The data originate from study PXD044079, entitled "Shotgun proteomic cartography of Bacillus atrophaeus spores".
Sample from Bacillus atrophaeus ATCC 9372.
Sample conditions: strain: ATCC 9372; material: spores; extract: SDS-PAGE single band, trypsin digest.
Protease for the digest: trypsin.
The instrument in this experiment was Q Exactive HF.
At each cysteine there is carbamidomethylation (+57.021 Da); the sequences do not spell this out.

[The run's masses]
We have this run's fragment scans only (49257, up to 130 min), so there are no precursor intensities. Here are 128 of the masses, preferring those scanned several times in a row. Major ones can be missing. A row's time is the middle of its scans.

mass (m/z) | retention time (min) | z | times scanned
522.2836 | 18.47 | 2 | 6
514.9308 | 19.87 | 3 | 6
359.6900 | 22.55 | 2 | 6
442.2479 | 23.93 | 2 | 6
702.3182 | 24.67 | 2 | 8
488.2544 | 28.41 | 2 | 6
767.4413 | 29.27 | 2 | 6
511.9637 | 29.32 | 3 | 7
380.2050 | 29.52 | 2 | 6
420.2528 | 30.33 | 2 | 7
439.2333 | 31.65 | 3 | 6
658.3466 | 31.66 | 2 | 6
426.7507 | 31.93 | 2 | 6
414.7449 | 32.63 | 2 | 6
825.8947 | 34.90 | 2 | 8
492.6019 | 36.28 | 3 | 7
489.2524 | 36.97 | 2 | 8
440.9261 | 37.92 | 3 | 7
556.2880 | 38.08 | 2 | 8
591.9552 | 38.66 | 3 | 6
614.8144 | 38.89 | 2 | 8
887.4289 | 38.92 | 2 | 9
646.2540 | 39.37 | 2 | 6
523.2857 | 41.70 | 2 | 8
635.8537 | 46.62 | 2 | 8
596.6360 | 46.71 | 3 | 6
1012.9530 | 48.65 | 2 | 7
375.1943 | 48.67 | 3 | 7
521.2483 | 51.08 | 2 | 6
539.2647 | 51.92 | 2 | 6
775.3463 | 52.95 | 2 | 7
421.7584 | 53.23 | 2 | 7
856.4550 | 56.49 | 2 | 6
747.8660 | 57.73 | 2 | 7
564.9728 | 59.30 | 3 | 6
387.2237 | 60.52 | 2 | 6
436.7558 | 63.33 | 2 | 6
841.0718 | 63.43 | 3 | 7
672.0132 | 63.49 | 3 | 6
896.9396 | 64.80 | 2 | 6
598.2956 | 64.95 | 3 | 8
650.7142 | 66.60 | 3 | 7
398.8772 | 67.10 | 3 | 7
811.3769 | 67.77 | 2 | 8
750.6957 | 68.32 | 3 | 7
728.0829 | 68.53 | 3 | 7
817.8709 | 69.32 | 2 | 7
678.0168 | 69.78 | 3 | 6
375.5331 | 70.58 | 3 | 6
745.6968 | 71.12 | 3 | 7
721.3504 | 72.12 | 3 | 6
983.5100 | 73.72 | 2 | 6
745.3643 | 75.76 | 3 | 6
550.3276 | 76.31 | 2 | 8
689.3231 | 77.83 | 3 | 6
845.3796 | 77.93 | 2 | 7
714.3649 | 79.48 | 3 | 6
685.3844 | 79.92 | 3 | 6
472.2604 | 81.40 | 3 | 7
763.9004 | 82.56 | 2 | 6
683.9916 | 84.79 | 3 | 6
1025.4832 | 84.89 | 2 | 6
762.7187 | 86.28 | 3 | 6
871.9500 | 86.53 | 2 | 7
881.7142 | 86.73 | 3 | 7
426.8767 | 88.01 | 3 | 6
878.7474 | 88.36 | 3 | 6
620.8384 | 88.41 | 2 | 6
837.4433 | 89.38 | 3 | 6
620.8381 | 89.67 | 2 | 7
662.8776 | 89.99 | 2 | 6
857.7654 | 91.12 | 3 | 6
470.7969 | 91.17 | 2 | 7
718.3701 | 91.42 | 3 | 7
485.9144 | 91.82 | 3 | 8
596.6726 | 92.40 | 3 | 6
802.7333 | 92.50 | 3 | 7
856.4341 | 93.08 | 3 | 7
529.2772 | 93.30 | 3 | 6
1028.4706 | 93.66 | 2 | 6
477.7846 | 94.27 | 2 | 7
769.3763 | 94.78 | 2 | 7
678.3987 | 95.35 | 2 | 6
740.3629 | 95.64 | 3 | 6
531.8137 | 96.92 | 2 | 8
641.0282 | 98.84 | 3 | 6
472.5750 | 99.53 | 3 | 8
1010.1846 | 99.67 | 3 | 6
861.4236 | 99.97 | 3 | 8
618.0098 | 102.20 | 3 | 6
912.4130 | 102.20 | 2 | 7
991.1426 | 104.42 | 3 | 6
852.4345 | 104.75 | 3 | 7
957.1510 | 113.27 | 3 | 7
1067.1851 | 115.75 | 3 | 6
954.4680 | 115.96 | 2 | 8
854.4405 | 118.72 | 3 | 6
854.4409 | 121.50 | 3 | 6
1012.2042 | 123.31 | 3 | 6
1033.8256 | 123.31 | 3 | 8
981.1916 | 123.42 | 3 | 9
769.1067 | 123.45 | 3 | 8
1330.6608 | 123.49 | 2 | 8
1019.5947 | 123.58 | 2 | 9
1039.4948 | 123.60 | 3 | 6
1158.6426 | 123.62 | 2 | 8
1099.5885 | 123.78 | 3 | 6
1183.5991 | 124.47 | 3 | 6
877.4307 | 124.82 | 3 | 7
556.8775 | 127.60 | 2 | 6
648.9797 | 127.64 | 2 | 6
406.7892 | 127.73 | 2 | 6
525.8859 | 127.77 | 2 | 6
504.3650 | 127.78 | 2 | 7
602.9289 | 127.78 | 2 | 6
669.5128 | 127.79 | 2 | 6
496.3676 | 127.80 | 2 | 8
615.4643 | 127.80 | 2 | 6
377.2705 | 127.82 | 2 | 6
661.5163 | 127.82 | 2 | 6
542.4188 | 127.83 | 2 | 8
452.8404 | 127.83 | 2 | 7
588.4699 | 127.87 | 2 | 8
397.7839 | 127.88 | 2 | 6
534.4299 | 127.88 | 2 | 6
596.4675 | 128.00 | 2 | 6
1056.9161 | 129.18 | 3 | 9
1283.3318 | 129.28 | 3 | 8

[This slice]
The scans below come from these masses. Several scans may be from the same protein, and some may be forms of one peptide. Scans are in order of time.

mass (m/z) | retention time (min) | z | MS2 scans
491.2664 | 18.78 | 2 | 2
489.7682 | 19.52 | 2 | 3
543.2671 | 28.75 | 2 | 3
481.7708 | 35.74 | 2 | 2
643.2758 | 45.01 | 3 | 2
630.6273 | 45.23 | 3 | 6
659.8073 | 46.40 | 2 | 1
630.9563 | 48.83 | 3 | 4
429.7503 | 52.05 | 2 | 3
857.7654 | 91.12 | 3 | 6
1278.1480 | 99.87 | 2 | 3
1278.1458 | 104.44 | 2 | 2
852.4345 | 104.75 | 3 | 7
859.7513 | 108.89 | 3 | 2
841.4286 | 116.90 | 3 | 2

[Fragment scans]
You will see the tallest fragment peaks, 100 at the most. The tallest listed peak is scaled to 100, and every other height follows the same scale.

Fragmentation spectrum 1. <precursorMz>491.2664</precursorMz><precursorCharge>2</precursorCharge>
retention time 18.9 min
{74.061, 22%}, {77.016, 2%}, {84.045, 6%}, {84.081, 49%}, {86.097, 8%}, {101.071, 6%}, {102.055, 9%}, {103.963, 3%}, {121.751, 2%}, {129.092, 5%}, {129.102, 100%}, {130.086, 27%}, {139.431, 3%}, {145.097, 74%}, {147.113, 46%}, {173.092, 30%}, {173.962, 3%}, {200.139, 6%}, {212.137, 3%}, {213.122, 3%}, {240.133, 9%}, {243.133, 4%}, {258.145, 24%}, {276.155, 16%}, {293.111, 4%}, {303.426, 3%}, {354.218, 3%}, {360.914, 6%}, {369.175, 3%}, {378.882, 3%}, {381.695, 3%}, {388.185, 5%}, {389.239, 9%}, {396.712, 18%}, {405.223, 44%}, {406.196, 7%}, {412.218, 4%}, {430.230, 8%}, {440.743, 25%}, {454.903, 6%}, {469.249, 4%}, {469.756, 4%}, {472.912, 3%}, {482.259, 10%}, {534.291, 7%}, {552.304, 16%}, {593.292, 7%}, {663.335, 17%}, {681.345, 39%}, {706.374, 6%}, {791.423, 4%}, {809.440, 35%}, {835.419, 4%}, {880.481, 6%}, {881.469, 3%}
First choice: TAKEYLEK
Match probability: 99%
Protein: Oligopeptide ABC transporter (Binding lipoprotein) (BATR1942_03350, A0ABM5LUU7)
Fragment assignments: a1 (74.061); imm(E-H2O) (84.045); imm(K-NH3) (84.081); imm(L/I) (86.097); imm(E) (102.055); y1-H2O (129.102); y1-NH3 (130.086); a2 (145.097); y1 (147.113); b2 (173.092); internal AK (200.139); internal LE (243.133); y2-H2O (258.145); y2 (276.155); internal EY (293.111); internal EYL-H2O (388.185); y3 (389.239); y6-NH3++ (396.712); y6++ (405.223); internal EYL (406.196); b4-H2O (412.218); b4 (430.230); y7++ (440.743); p-H2O++ (482.259); y4-H2O (534.291); y4 (552.304); b5 (593.292); y5-H2O (663.335); y5 (681.345); b6 (706.374); y6-H2O (791.423); y6 (809.440); b7 (835.419); y7 (880.481)

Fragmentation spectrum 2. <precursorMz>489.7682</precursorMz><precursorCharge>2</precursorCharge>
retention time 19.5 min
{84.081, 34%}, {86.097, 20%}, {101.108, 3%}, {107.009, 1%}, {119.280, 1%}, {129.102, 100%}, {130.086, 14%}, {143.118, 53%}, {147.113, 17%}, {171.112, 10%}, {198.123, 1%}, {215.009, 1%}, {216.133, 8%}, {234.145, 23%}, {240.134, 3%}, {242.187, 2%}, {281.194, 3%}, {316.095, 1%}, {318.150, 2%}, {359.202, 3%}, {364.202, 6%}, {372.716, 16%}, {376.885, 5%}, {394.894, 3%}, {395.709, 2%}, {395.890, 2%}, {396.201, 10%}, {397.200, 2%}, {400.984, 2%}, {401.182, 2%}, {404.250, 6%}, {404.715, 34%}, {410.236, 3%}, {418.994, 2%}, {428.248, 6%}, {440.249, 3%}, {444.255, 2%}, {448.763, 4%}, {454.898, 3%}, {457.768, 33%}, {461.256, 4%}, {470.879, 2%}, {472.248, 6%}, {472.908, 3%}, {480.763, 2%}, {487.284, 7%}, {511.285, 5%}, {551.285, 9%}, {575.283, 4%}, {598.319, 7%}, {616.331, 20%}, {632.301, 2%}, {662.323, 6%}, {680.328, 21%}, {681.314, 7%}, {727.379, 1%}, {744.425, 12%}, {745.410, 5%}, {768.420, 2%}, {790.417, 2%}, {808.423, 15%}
First choice: GLKEM(+15.99)GLSK
Match probability: 99%
Protein: Oligopeptide ABC transporter (Binding lipoprotein) (BATR1942_03350, A0ABM5LUU7)
Fragment assignments: imm(K-NH3) (84.081); imm(L/I) (86.097); imm(K) (101.108); y1-H2O (129.102); y1-NH3 (130.086); a2 (143.118); y1 (147.113); b2 (171.112); y2-H2O (216.133); y2 (234.145); internal LK (242.187); b3-H2O (281.194); internal M(+15.99)GL (318.150); y7-CH4SO++ (372.716); y7-H2O++ (395.709); y7-NH3++ (396.201); y4 (404.250); y7++ (404.715); b4-H2O (410.236); b4 (428.248); p-CH4SO++ (457.768); y8++ (461.256); p-H2O++ (480.763); y5-CH4SO (487.284); b5-CH4SO (511.285); y5 (551.285); b5 (575.283); y6-CH4SO (616.331); b6 (632.301); y6-H2O (662.323); y6 (680.328); b7-H2O (727.379); y7-CH4SO (744.425); b8-CH4SO (768.420); y7-H2O (790.417); y7 (808.423)

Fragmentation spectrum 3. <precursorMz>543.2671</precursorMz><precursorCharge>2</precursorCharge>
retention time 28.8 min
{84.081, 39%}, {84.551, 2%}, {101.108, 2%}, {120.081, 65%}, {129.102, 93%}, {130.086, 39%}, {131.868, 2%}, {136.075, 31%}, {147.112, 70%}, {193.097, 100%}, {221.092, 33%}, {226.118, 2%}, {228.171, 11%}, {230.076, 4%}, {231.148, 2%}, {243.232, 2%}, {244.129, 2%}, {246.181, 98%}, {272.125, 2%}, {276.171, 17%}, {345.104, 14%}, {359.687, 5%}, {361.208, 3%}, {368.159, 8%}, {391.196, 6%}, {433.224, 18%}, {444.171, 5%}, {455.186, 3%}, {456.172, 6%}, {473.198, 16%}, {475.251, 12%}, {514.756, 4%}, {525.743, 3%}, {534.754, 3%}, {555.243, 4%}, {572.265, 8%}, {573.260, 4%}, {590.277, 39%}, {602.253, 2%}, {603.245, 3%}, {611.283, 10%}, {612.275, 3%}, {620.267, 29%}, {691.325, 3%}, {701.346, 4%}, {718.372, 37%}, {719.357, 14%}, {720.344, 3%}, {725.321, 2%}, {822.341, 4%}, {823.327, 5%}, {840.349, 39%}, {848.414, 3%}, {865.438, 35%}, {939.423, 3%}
First choice: GYFKDNDVK
Match probability: 99%
Protein: Oligopeptide ABC transporter (Binding lipoprotein) (BATR1942_03350, A0ABM5LUU7)
Fragment assignments: imm(K-NH3) (84.081); imm(K) (101.108); imm(F) (120.081); y1-H2O (129.102); y1-NH3 (130.086); imm(Y) (136.075); y1 (147.112); a2 (193.097); b2 (221.092); y2-H2O (228.171); internal DN (230.076); internal KD (244.129); y2 (246.181); internal FK (276.171); internal DND (345.104); y6++ (359.687); y3 (361.208); b3 (368.159); internal FKD (391.196); y7++ (433.224); internal DNDV (444.171); internal KDND (473.198); y4 (475.251); y8++ (514.756); p-NH3++ (534.754); y5-H2O (572.265); y5 (590.277); b5 (611.283); y6-NH3 (701.346); y6 (718.372); b6 (725.321); b7-H2O (822.341); b7-NH3 (823.327); b7 (840.349); y7-NH3 (848.414); y7 (865.438); b8 (939.423)

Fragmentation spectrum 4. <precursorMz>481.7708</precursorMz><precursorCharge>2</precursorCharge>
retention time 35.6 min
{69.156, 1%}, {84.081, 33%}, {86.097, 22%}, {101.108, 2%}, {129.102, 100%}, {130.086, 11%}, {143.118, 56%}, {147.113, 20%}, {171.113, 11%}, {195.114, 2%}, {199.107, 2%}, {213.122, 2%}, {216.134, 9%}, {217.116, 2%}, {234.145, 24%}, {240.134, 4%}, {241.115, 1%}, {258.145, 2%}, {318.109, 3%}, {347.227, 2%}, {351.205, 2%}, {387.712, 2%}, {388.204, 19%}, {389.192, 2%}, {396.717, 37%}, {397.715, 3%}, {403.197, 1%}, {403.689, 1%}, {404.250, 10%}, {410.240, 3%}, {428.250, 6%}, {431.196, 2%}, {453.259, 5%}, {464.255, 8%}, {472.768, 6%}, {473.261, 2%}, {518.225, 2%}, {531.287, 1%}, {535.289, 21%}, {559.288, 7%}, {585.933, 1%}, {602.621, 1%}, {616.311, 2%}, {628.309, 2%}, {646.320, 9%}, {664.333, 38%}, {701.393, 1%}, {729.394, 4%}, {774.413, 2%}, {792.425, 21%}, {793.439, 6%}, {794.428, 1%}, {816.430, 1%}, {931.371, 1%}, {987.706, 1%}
Against scan 2, this peptide measures about 15.99 Da lighter. Recurring here: scan 2's b2, b4, y1, y2 and y4. Shifted by that mass: scan 2's b5 to 559.288, b6 to 616.311, y5 to 535.289, y6 to 664.333, y7 to 792.425.
First choice: GLKEMGLSK
Match probability: 99%
Protein: Oligopeptide ABC transporter (Binding lipoprotein) (BATR1942_03350, A0ABM5LUU7)
Fragment assignments: imm(K-NH3) (84.081); imm(L/I) (86.097); imm(K) (101.108); y1-H2O (129.102); y1-NH3 (130.086); a2 (143.118); y1 (147.113); b2 (171.113); y2-H2O (216.134); y2-NH3 (217.116); y2 (234.145); internal KE-H2O (240.134); internal KE (258.145); internal EMG (318.109); y3 (347.227); y7-H2O++ (387.712); y7-NH3++ (388.204); y7++ (396.717); y4 (404.250); b4-H2O (410.240); b4 (428.250); internal EMGL (431.196); y8++ (453.259); p-H2O++ (472.768); p-NH3++ (473.261); y5 (535.289); b5 (559.288); b6 (616.311); y6-H2O (646.320); y6 (664.333); b7 (729.394); y7-H2O (774.413); y7 (792.425); b8 (816.430)

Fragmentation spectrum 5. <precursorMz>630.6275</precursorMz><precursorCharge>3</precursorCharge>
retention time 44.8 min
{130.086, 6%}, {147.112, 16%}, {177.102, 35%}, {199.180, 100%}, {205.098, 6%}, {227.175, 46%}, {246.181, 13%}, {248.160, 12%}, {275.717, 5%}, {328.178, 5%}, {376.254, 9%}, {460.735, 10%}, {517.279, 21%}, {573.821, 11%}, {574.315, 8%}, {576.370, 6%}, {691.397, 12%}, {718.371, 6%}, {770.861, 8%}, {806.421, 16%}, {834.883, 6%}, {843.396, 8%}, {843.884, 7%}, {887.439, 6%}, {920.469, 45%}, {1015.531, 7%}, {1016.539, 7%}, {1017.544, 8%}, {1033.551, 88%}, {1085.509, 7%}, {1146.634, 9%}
Compared with scan 3, the neutral mass is about 804.34 Da heavier. Shared peaks include that scan's y1, y2 and y6.
First choice: GFEDNNKGYFKDNDVK
Match probability: 90%
Protein: Oligopeptide ABC transporter (Binding lipoprotein) (BATR1942_03350, A0ABM5LUU7)
Fragment assignments: y1-NH3 (130.086); y1 (147.112); a2 (177.102); b2 (205.098); y2 (246.181); y6 (718.371); y14-NH3++ (834.883); y14++ (843.396); y9 (1085.509)
Probably mixed in: IILNDDTVKTK/2 at m/z 630.36, with b2 (227.175); y2 (248.160); y3 (376.254); y5 (576.370); y6 (691.397); y7 (806.421); y8 (920.469); y9 (1033.551); y10 (1146.634)

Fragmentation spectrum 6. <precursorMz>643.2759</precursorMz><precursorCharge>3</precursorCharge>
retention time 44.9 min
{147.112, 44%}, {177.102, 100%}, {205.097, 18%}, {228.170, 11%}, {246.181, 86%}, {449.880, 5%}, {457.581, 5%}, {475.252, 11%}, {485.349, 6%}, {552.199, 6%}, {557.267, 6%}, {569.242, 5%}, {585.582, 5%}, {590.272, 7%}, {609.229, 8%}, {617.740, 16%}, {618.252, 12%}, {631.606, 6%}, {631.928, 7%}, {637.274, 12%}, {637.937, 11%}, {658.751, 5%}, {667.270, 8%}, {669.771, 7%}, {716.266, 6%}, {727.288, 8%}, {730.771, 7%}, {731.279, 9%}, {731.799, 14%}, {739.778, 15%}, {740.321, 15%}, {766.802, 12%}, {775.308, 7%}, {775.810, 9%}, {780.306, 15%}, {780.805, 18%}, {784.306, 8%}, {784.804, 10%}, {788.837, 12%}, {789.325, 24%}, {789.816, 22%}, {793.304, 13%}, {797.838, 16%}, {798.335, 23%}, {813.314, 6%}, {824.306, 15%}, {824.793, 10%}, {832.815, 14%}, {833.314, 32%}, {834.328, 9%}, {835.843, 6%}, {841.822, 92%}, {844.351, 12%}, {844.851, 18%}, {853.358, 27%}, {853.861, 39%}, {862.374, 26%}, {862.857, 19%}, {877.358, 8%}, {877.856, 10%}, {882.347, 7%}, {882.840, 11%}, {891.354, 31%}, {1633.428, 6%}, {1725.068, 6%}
First choice: unknown

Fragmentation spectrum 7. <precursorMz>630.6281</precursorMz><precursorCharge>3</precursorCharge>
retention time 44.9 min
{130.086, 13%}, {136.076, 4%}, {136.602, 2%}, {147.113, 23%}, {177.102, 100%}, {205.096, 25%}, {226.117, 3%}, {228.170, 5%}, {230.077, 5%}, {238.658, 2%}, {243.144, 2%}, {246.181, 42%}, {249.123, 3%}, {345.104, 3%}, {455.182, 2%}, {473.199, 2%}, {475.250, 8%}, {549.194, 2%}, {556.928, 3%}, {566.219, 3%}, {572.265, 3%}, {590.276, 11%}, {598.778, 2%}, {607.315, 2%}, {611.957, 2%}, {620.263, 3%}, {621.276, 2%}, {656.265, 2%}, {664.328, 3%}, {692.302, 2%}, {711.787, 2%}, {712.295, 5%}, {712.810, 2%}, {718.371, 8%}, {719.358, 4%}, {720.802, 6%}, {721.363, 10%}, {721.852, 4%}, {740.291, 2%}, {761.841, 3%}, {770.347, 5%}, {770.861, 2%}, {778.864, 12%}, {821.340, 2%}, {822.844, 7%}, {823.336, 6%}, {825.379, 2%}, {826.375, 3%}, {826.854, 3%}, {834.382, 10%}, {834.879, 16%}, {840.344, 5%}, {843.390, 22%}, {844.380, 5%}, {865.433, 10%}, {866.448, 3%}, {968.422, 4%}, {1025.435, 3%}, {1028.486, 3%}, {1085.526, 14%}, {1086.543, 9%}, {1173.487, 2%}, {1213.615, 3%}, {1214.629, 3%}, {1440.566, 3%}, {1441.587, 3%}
The same precursor as scan 5 and at about the same time. Recurring here: that scan's b2, y1, y2, y6, y9 and y14++.
First choice: GFEDNNKGYFKDNDVK
Match probability: 99%
Protein: Oligopeptide ABC transporter (Binding lipoprotein) (BATR1942_03350, A0ABM5LUU7)
Fragment assignments: y1-NH3 (130.086); imm(Y) (136.076); y1 (147.113); a2 (177.102); b2 (205.096); y2-H2O (228.170); internal DN (230.077); internal NK (243.144); y2 (246.181); internal DND (345.104); internal KDND (473.199); y4 (475.250); y5-H2O (572.265); y5 (590.276); y10++ (607.315); y11++ (664.328); y6 (718.371); y12++ (721.363); y13-NH3++ (770.347); y13++ (778.864); b14++ (822.844); y14-H2O++ (834.382); y14-NH3++ (834.879); y14++ (843.390); y7 (865.433); b9 (1025.435); y8 (1028.486); y9 (1085.526); y10 (1213.615)

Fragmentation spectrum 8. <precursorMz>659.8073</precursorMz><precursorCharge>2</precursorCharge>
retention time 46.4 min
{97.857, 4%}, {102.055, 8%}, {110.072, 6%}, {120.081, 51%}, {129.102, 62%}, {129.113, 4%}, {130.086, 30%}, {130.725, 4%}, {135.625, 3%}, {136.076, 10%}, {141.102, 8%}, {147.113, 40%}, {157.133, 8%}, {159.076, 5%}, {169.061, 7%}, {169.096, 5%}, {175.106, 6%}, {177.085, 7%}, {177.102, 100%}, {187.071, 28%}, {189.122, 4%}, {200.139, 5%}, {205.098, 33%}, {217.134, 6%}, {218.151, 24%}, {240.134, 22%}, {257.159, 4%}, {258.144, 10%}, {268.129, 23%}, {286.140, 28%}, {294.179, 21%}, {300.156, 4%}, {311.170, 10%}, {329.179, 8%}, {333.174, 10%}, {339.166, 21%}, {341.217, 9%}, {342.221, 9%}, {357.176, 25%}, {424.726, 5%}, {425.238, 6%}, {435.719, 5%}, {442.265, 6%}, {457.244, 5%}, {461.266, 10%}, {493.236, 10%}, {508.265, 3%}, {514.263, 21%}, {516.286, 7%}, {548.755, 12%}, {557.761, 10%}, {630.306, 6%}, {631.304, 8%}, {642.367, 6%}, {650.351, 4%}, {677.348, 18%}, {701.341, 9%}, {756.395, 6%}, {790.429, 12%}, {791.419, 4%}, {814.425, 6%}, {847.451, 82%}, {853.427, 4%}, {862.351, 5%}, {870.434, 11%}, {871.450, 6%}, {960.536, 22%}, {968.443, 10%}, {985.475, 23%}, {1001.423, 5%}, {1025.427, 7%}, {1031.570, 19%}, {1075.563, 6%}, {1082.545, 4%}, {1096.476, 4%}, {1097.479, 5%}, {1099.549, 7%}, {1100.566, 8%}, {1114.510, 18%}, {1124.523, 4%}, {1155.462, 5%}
Compared with scan 5, the neutral mass is about 571.26 Da lighter. Shared peaks include scan 5's b2 and y1. Shifted by that mass, divided by the ion's charge: that scan's y14++ to 557.761 (y9++ here).
First choice: GFEDNNKGYFK
Match probability: 99%
Protein: Oligopeptide ABC transporter (Binding lipoprotein) (BATR1942_03350, A0ABM5LUU7)
Fragment assignments: imm(E) (102.055); imm(F) (120.081); y1-H2O (129.102); y1-NH3 (130.086); imm(Y) (136.076); y1 (147.113); a2 (177.102); b2 (205.098); y2 (294.179); y7++ (435.719); y3 (457.244); y8++ (493.236); y4 (514.263); y9-H2O++ (548.755); y9++ (557.761); y10++ (631.304); y5 (642.367); y6 (756.395); y7-NH3 (853.427); b8 (862.351); y7 (870.434); y8-NH3 (968.443); y8 (985.475); b9 (1025.427); y9-NH3 (1097.479); y9 (1114.510); b10-NH3 (1155.462)
Probably mixed in: EGVAIGLSEKDAK/2 at m/z 658.86, with b2 (187.071); y2 (218.151); b3 (286.140); y3 (333.174); b4 (357.176); y4 (461.266); y6 (677.348); y7 (790.429); y8 (847.451); y9 (960.536); y10 (1031.570)

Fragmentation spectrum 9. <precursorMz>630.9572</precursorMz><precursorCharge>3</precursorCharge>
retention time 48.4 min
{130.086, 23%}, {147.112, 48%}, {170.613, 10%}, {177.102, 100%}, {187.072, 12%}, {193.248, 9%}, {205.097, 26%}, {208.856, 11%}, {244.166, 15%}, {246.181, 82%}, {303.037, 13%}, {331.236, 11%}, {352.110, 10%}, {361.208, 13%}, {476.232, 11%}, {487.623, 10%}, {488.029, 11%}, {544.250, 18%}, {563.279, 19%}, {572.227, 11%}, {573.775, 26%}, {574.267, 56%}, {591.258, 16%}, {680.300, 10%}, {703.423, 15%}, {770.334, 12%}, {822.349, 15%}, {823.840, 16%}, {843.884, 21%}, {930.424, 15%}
Relative to scan 7, the neutral mass is about 0.99 Da heavier. Recurring here: scan 7's b2, y1 and y2. Moved by the same mass, divided by the ion's charge: that scan's y4 to 476.232, y5 to 591.258, y14++ to 843.884.
First choice: GFEDNNKGYFKDN(+0.98)DVK
Match probability: 90%
Protein: Oligopeptide ABC transporter (Binding lipoprotein) (BATR1942_03350, A0ABM5LUU7)
Fragment assignments: y1-NH3 (130.086); y1 (147.112); a2 (177.102); b2 (205.097); y2 (246.181); y3 (361.208); y4 (476.232); y5 (591.258); y14++ (843.884)

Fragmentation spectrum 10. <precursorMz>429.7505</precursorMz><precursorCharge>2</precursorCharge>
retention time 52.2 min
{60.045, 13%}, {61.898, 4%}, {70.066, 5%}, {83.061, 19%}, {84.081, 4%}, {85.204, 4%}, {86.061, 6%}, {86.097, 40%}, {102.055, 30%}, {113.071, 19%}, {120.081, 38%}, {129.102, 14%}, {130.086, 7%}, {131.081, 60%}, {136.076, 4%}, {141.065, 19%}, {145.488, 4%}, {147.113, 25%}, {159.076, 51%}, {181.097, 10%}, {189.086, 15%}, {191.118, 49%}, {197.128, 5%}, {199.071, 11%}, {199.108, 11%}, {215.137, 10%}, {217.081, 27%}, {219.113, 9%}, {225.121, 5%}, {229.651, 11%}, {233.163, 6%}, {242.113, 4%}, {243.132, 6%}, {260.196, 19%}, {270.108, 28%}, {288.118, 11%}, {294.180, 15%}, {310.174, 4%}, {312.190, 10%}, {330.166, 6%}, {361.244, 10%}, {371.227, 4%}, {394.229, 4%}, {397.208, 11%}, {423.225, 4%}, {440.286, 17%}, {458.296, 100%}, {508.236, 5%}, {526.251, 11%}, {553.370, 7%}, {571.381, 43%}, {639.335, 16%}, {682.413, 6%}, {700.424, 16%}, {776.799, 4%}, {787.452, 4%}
First choice: ASELPTIK
Match probability: 99%
Protein: Oligopeptide ABC transporter (Binding lipoprotein) (BATR1942_03350, A0ABM5LUU7)
Fragment assignments: imm(S) (60.045); imm(P) (70.066); imm(K-NH3) (84.081); imm(L/I) (86.097); imm(E) (102.055); y1-H2O (129.102); y1-NH3 (130.086); a2 (131.081); b2-H2O (141.065); y1 (147.113); b2 (159.076); internal PT-H2O (181.097); internal SE-CO (189.086); internal TI-H2O (197.128); internal SE-H2O (199.071); internal PT (199.108); internal TI (215.137); internal SE (217.081); internal EL-H2O (225.121); y4++ (229.651); internal EL (243.132); y2 (260.196); b3-H2O (270.108); b3 (288.118); internal LPT-H2O (294.180); internal LPT (312.190); internal SEL (330.166); y3 (361.244); y7++ (394.229); y4-H2O (440.286); y4 (458.296); y5-H2O (553.370); y5 (571.381); y6-H2O (682.413); y6 (700.424); y7 (787.452)

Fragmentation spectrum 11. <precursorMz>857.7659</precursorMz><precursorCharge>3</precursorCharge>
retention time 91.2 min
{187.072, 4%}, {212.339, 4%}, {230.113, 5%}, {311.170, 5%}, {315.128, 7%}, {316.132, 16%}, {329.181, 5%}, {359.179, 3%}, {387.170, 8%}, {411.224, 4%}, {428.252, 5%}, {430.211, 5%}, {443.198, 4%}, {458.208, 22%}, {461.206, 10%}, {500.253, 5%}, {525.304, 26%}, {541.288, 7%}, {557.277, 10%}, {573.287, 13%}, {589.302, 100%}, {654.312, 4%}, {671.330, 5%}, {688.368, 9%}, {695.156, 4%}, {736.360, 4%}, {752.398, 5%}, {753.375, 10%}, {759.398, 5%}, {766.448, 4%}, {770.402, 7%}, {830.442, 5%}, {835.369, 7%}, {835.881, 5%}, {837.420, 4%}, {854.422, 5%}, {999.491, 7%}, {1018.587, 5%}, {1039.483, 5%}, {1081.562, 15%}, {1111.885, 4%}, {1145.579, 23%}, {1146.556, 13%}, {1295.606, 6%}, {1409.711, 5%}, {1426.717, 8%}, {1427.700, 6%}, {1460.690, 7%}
First choice: QSIVENVTQGEQIPAM(+15.99)AAVPPTM(+15.99)K
Match probability: 90%
Protein: Oligopeptide ABC transporter (Binding lipoprotein) (BATR1942_03350, A0ABM5LUU7)
Fragment assignments: internal GE (187.072); internal TQ (230.113); b3-H2O (311.170); internal QGE (315.128); internal PAM(+15.99) (316.132); b3 (329.181); internal PAM(+15.99)A (387.170); b4-NH3 (411.224); b4 (428.252); internal PPTM(+15.99) (443.198); internal PAM(+15.99)AA (458.208); y5-CH4SO (525.304); y11-CH4SO++ (541.288); internal PAM(+15.99)AAV (557.277); y11++ (573.287); y5 (589.302); b6-NH3 (654.312); b6 (671.330); y6 (688.368); b7-H2O (752.398); b7-NH3 (753.375); y7 (759.398); y8-CH4SO (766.448); b7 (770.402); y8 (830.442); b8-NH3 (854.422); b9 (999.491); y11-CH4SO (1081.562); y11 (1145.579); b12-H2O (1295.606); b13-NH3 (1409.711); b13 (1426.717)

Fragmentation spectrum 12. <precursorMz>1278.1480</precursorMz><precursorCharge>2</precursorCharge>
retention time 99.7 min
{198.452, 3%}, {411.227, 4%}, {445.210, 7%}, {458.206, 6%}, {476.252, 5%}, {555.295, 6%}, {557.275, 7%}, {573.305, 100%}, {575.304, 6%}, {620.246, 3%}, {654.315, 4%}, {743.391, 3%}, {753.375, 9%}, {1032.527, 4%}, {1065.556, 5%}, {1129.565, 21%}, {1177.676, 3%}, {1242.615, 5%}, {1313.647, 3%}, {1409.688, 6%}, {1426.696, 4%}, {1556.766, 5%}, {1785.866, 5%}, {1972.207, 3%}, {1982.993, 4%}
Against scan 11, the neutral mass is about 15.99 Da lighter. Recurring here: that scan's b13. Shifted by that mass: scan 11's y5 to 573.305, y11 to 1129.565.
First choice: QSIVENVTQGEQIPAM(+15.99)AAVPPTMK
Match probability: 90%
Protein: Oligopeptide ABC transporter (Binding lipoprotein) (BATR1942_03350, A0ABM5LUU7)
Fragment assignments: b4-NH3 (411.227); internal PAM(+15.99)AA (458.206); y4 (476.252); y5-H2O (555.295); internal PAM(+15.99)AAV (557.275); y5 (573.305); b6-NH3 (654.315); b7-NH3 (753.375); y10 (1032.527); y11 (1129.565); b12 (1313.647); b13-NH3 (1409.688); b13 (1426.696); y15 (1556.766); y17 (1785.866); b19 (1982.993)

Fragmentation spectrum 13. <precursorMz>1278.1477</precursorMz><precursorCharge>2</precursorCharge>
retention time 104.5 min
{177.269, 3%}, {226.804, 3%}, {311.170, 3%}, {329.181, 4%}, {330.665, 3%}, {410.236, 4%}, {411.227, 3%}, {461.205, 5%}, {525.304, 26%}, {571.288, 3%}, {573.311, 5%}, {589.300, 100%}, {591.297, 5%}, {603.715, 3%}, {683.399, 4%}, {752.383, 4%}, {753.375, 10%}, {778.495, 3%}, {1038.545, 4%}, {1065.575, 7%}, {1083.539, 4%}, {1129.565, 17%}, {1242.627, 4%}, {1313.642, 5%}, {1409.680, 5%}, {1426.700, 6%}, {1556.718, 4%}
The same precursor as scan 12, but 5 min later. A modification may sit on another residue here, which would move the fragments between the two sites. The peaks in common include that scan's b12, b13 and y11.
First choice: QSIVENVTQGEQIPAMAAVPPTM(+15.99)K
Match probability: 60%
Protein: Oligopeptide ABC transporter (Binding lipoprotein) (BATR1942_03350, A0ABM5LUU7), if the peptide is right
Fragment assignments: b3-H2O (311.170); b3 (329.181); b4-H2O (410.236); b4-NH3 (411.227); y5-CH4SO (525.304); y5-H2O (571.288); y5 (589.300); b7-H2O (752.383); b7-NH3 (753.375); y11-CH4SO (1065.575); y11 (1129.565); b12 (1313.642); b13-NH3 (1409.680); b13 (1426.700)

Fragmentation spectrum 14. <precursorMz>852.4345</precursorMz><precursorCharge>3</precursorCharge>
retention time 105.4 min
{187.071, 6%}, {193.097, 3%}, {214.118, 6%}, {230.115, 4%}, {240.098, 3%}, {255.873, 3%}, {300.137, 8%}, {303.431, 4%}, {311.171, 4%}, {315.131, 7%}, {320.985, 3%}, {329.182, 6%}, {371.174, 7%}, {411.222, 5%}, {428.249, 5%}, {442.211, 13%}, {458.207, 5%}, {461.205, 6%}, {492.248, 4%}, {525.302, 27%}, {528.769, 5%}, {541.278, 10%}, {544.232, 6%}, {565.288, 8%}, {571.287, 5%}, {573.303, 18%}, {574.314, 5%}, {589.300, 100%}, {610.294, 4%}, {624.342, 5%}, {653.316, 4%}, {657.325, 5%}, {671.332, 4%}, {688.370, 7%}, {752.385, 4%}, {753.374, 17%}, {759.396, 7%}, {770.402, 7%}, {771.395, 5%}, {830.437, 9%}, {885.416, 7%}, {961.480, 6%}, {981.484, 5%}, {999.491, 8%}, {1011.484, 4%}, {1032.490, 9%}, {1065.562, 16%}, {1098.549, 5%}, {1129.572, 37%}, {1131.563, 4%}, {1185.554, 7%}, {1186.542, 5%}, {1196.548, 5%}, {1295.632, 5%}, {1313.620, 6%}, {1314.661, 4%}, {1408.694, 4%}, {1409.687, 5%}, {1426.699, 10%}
The same neutral mass as scan 12, in a different charge state, but 6 min later. A modification may sit on another residue here, which would move the fragments between the two sites. Recurring here: that scan's b12, b13 and y11.
First choice: QSIVENVTQGEQIPAMAAVPPTM(+15.99)K
Match probability: 99%
Protein: Oligopeptide ABC transporter (Binding lipoprotein) (BATR1942_03350, A0ABM5LUU7)
Fragment assignments: internal GE (187.071); internal NV (214.118); internal TQ (230.115); internal PAM (300.137); b3-H2O (311.171); b3 (329.182); internal PAMA (371.174); b4-NH3 (411.222); b4 (428.249); internal PAMAA (442.211); y4 (492.248); y5-CH4SO (525.302); internal PAMAAV (541.278); y11++ (565.288); y5-H2O (571.287); y5 (589.300); b6-H2O (653.316); b6 (671.332); y6 (688.370); b7-H2O (752.385); b7-NH3 (753.374); y7 (759.396); b7 (770.402); y8 (830.437); y9 (961.480); b9-H2O (981.484); b9 (999.491); y11 (1129.572); b11 (1185.554); b12-H2O (1295.632); b12 (1313.620); b13-H2O (1408.694); b13-NH3 (1409.687); b13 (1426.699)

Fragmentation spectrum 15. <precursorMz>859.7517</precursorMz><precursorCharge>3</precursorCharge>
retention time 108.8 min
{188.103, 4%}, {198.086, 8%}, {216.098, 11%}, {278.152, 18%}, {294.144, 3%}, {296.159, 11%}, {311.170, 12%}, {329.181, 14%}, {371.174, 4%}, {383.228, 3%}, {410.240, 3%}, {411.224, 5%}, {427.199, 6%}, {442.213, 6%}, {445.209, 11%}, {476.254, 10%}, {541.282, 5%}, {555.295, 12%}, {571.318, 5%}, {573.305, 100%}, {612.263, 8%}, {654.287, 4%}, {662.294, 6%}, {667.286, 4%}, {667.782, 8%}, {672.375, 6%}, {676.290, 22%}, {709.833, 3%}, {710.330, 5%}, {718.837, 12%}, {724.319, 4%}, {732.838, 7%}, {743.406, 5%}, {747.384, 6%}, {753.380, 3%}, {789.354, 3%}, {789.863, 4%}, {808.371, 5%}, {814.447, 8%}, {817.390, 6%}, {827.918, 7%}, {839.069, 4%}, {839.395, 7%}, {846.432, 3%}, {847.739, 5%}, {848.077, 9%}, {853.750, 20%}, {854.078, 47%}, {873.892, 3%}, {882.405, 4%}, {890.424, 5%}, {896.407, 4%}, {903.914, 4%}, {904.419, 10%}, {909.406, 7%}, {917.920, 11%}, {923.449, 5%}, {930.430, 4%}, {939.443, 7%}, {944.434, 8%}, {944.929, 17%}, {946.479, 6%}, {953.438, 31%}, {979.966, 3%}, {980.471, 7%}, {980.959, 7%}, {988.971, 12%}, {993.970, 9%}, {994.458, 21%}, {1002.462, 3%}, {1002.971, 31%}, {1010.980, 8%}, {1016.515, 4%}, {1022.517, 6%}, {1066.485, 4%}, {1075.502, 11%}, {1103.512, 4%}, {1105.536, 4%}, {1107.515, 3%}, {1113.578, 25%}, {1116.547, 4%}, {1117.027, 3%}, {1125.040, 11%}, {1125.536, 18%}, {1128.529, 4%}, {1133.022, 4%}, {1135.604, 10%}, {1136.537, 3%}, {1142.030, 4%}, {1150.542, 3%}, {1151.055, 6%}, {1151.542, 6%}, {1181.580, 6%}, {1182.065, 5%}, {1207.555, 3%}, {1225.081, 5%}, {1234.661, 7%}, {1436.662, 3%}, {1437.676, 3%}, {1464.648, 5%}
First choice: QSIVENVTQGEQIPAMAAVPPTMK with a calcium ion in place of two protons (+37.947 Da); the site is not settled
Match probability: 90%
Protein: Oligopeptide ABC transporter (Binding lipoprotein) (BATR1942_03350, A0ABM5LUU7)
Fragment assignments: a2 (188.103); b2-H2O (198.086); b2 (216.098); y2 (278.152); internal PPT (296.159); b3-H2O (311.170); b3 (329.181); internal PAMA (371.174); b4-H2O (410.240); b4-NH3 (411.224); internal PPTM (427.199); internal PAMAA (442.213); y4 (476.254); internal PAMAAV (541.282); y5-H2O (555.295); y5 (573.305); y6 (672.375); y7 (743.406); b7-NH3 (753.380); y15++ (789.863); y8 (814.447); p-H2O+++ (853.750); p-NH3+++ (854.078); y17++ (904.419); y19-NH3++ (1002.462); y19++ (1010.980); y10 (1016.515); y20-H2O++ (1066.485); y20++ (1075.502); y11 (1113.578); y21++ (1125.040); y21++ 13C (1125.536); y22++ (1181.580); y23++ (1225.081); a13 (1436.662); a13 13C (1437.676); b13 (1464.648)

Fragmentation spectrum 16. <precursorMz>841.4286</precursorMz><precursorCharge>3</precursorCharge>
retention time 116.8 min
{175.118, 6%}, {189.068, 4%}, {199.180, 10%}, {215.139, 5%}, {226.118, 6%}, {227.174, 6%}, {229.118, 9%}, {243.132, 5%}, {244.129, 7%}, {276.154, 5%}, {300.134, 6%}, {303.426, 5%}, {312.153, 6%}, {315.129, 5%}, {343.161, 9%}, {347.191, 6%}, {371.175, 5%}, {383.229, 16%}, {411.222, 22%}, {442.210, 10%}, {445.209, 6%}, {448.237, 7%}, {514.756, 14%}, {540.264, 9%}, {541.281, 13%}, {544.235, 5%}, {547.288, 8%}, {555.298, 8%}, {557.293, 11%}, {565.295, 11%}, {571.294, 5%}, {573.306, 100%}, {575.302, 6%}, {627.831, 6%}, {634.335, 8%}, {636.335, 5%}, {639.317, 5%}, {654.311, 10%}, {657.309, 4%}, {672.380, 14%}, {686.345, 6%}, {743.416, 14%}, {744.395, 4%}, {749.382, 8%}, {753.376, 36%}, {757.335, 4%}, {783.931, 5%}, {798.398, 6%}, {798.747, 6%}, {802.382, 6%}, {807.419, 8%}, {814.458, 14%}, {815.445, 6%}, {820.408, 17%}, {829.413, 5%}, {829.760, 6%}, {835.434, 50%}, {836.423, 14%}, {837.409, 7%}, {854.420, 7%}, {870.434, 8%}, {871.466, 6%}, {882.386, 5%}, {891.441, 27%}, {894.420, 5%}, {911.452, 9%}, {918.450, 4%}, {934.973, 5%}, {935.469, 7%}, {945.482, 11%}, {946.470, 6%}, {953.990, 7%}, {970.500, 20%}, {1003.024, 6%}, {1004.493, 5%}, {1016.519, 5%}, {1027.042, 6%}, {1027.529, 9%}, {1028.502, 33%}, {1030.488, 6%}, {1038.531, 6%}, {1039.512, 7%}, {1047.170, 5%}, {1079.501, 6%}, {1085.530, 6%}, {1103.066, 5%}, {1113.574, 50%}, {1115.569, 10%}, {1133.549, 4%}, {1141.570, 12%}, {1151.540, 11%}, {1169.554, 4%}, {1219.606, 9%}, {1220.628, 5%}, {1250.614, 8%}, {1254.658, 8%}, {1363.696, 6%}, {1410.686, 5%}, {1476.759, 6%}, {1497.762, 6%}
Relative to scan 15, this peptide measures about 54.97 Da lighter. The peaks in common include scan 15's y5, y6, y7, y8, y10 and y11.
First choice: (-17.03)-QSIVENVTQGEQIPAMAAVPPTMK
Match probability: 99%
Protein: Oligopeptide ABC transporter (Binding lipoprotein) (BATR1942_03350, A0ABM5LUU7)
Fragment assignments: internal VE (229.118); internal PAM (300.134); b3 (312.153); internal QGE (315.129); internal VEN (343.161); internal PAMA (371.175); a4 (383.229); b4 (411.222); internal PAMAA (442.210); b5 (540.264); internal PAMAAV (541.281); y5-H2O (555.298); y11++ (557.293); y5 (573.306); b6 (654.311); y6 (672.380); y7 (743.416); b7 (753.376); y8 (814.458); p-H2O+++ (835.434); b8-H2O (836.423); b8-NH3 (837.409); b8 (854.420); y18++ (934.973); y18++ 13C (935.469); y9 (945.482); y10 (1016.519); b10 (1039.512); y11 (1113.574)

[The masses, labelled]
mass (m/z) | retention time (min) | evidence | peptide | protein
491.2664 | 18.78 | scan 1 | TAKEYLEK | Oligopeptide ABC transporter (Binding lipoprotein) (A0ABM5LUU7)
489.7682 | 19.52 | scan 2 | GLKEM(+15.99)GLSK | Oligopeptide ABC transporter (Binding lipoprotein) (A0ABM5LUU7)
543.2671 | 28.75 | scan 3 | GYFKDNDVK | Oligopeptide ABC transporter (Binding lipoprotein) (A0ABM5LUU7)
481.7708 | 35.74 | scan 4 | GLKEMGLSK | Oligopeptide ABC transporter (Binding lipoprotein) (A0ABM5LUU7)
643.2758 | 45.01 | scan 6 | not assigned | -
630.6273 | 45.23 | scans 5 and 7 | GFEDNNKGYFKDNDVK | Oligopeptide ABC transporter (Binding lipoprotein) (A0ABM5LUU7)
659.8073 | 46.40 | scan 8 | GFEDNNKGYFK | Oligopeptide ABC transporter (Binding lipoprotein) (A0ABM5LUU7)
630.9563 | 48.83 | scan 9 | GFEDNNKGYFKDN(+0.98)DVK | Oligopeptide ABC transporter (Binding lipoprotein) (A0ABM5LUU7)
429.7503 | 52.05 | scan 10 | ASELPTIK | Oligopeptide ABC transporter (Binding lipoprotein) (A0ABM5LUU7)
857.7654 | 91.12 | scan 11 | QSIVENVTQGEQIPAM(+15.99)AAVPPTM(+15.99)K | Oligopeptide ABC transporter (Binding lipoprotein) (A0ABM5LUU7)
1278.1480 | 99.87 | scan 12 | QSIVENVTQGEQIPAM(+15.99)AAVPPTMK | Oligopeptide ABC transporter (Binding lipoprotein) (A0ABM5LUU7)
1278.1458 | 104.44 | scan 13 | QSIVENVTQGEQIPAMAAVPPTM(+15.99)K (uncertain) | Oligopeptide ABC transporter (Binding lipoprotein) (A0ABM5LUU7), if the peptide is right
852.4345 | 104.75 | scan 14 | QSIVENVTQGEQIPAMAAVPPTM(+15.99)K | Oligopeptide ABC transporter (Binding lipoprotein) (A0ABM5LUU7)
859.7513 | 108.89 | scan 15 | QSIVENVTQGEQIPAMAAVPPTMK plus a calcium ion in place of two protons (+37.947 Da), site not determined | Oligopeptide ABC transporter (Binding lipoprotein) (A0ABM5LUU7)
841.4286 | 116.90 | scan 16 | (-17.03)-QSIVENVTQGEQIPAMAAVPPTMK | Oligopeptide ABC transporter (Binding lipoprotein) (A0ABM5LUU7)

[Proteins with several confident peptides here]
- Scans 1, 2, 3, 4, 5, 7, 8, 9, 10, 11, 12, 14, 15 and 16: 7 peptides of Oligopeptide ABC transporter (Binding lipoprotein) (BATR1942_03350, A0ABM5LUU7). These scans cover residues 328-392 of its 545 residues. Scan 13 may belong here too.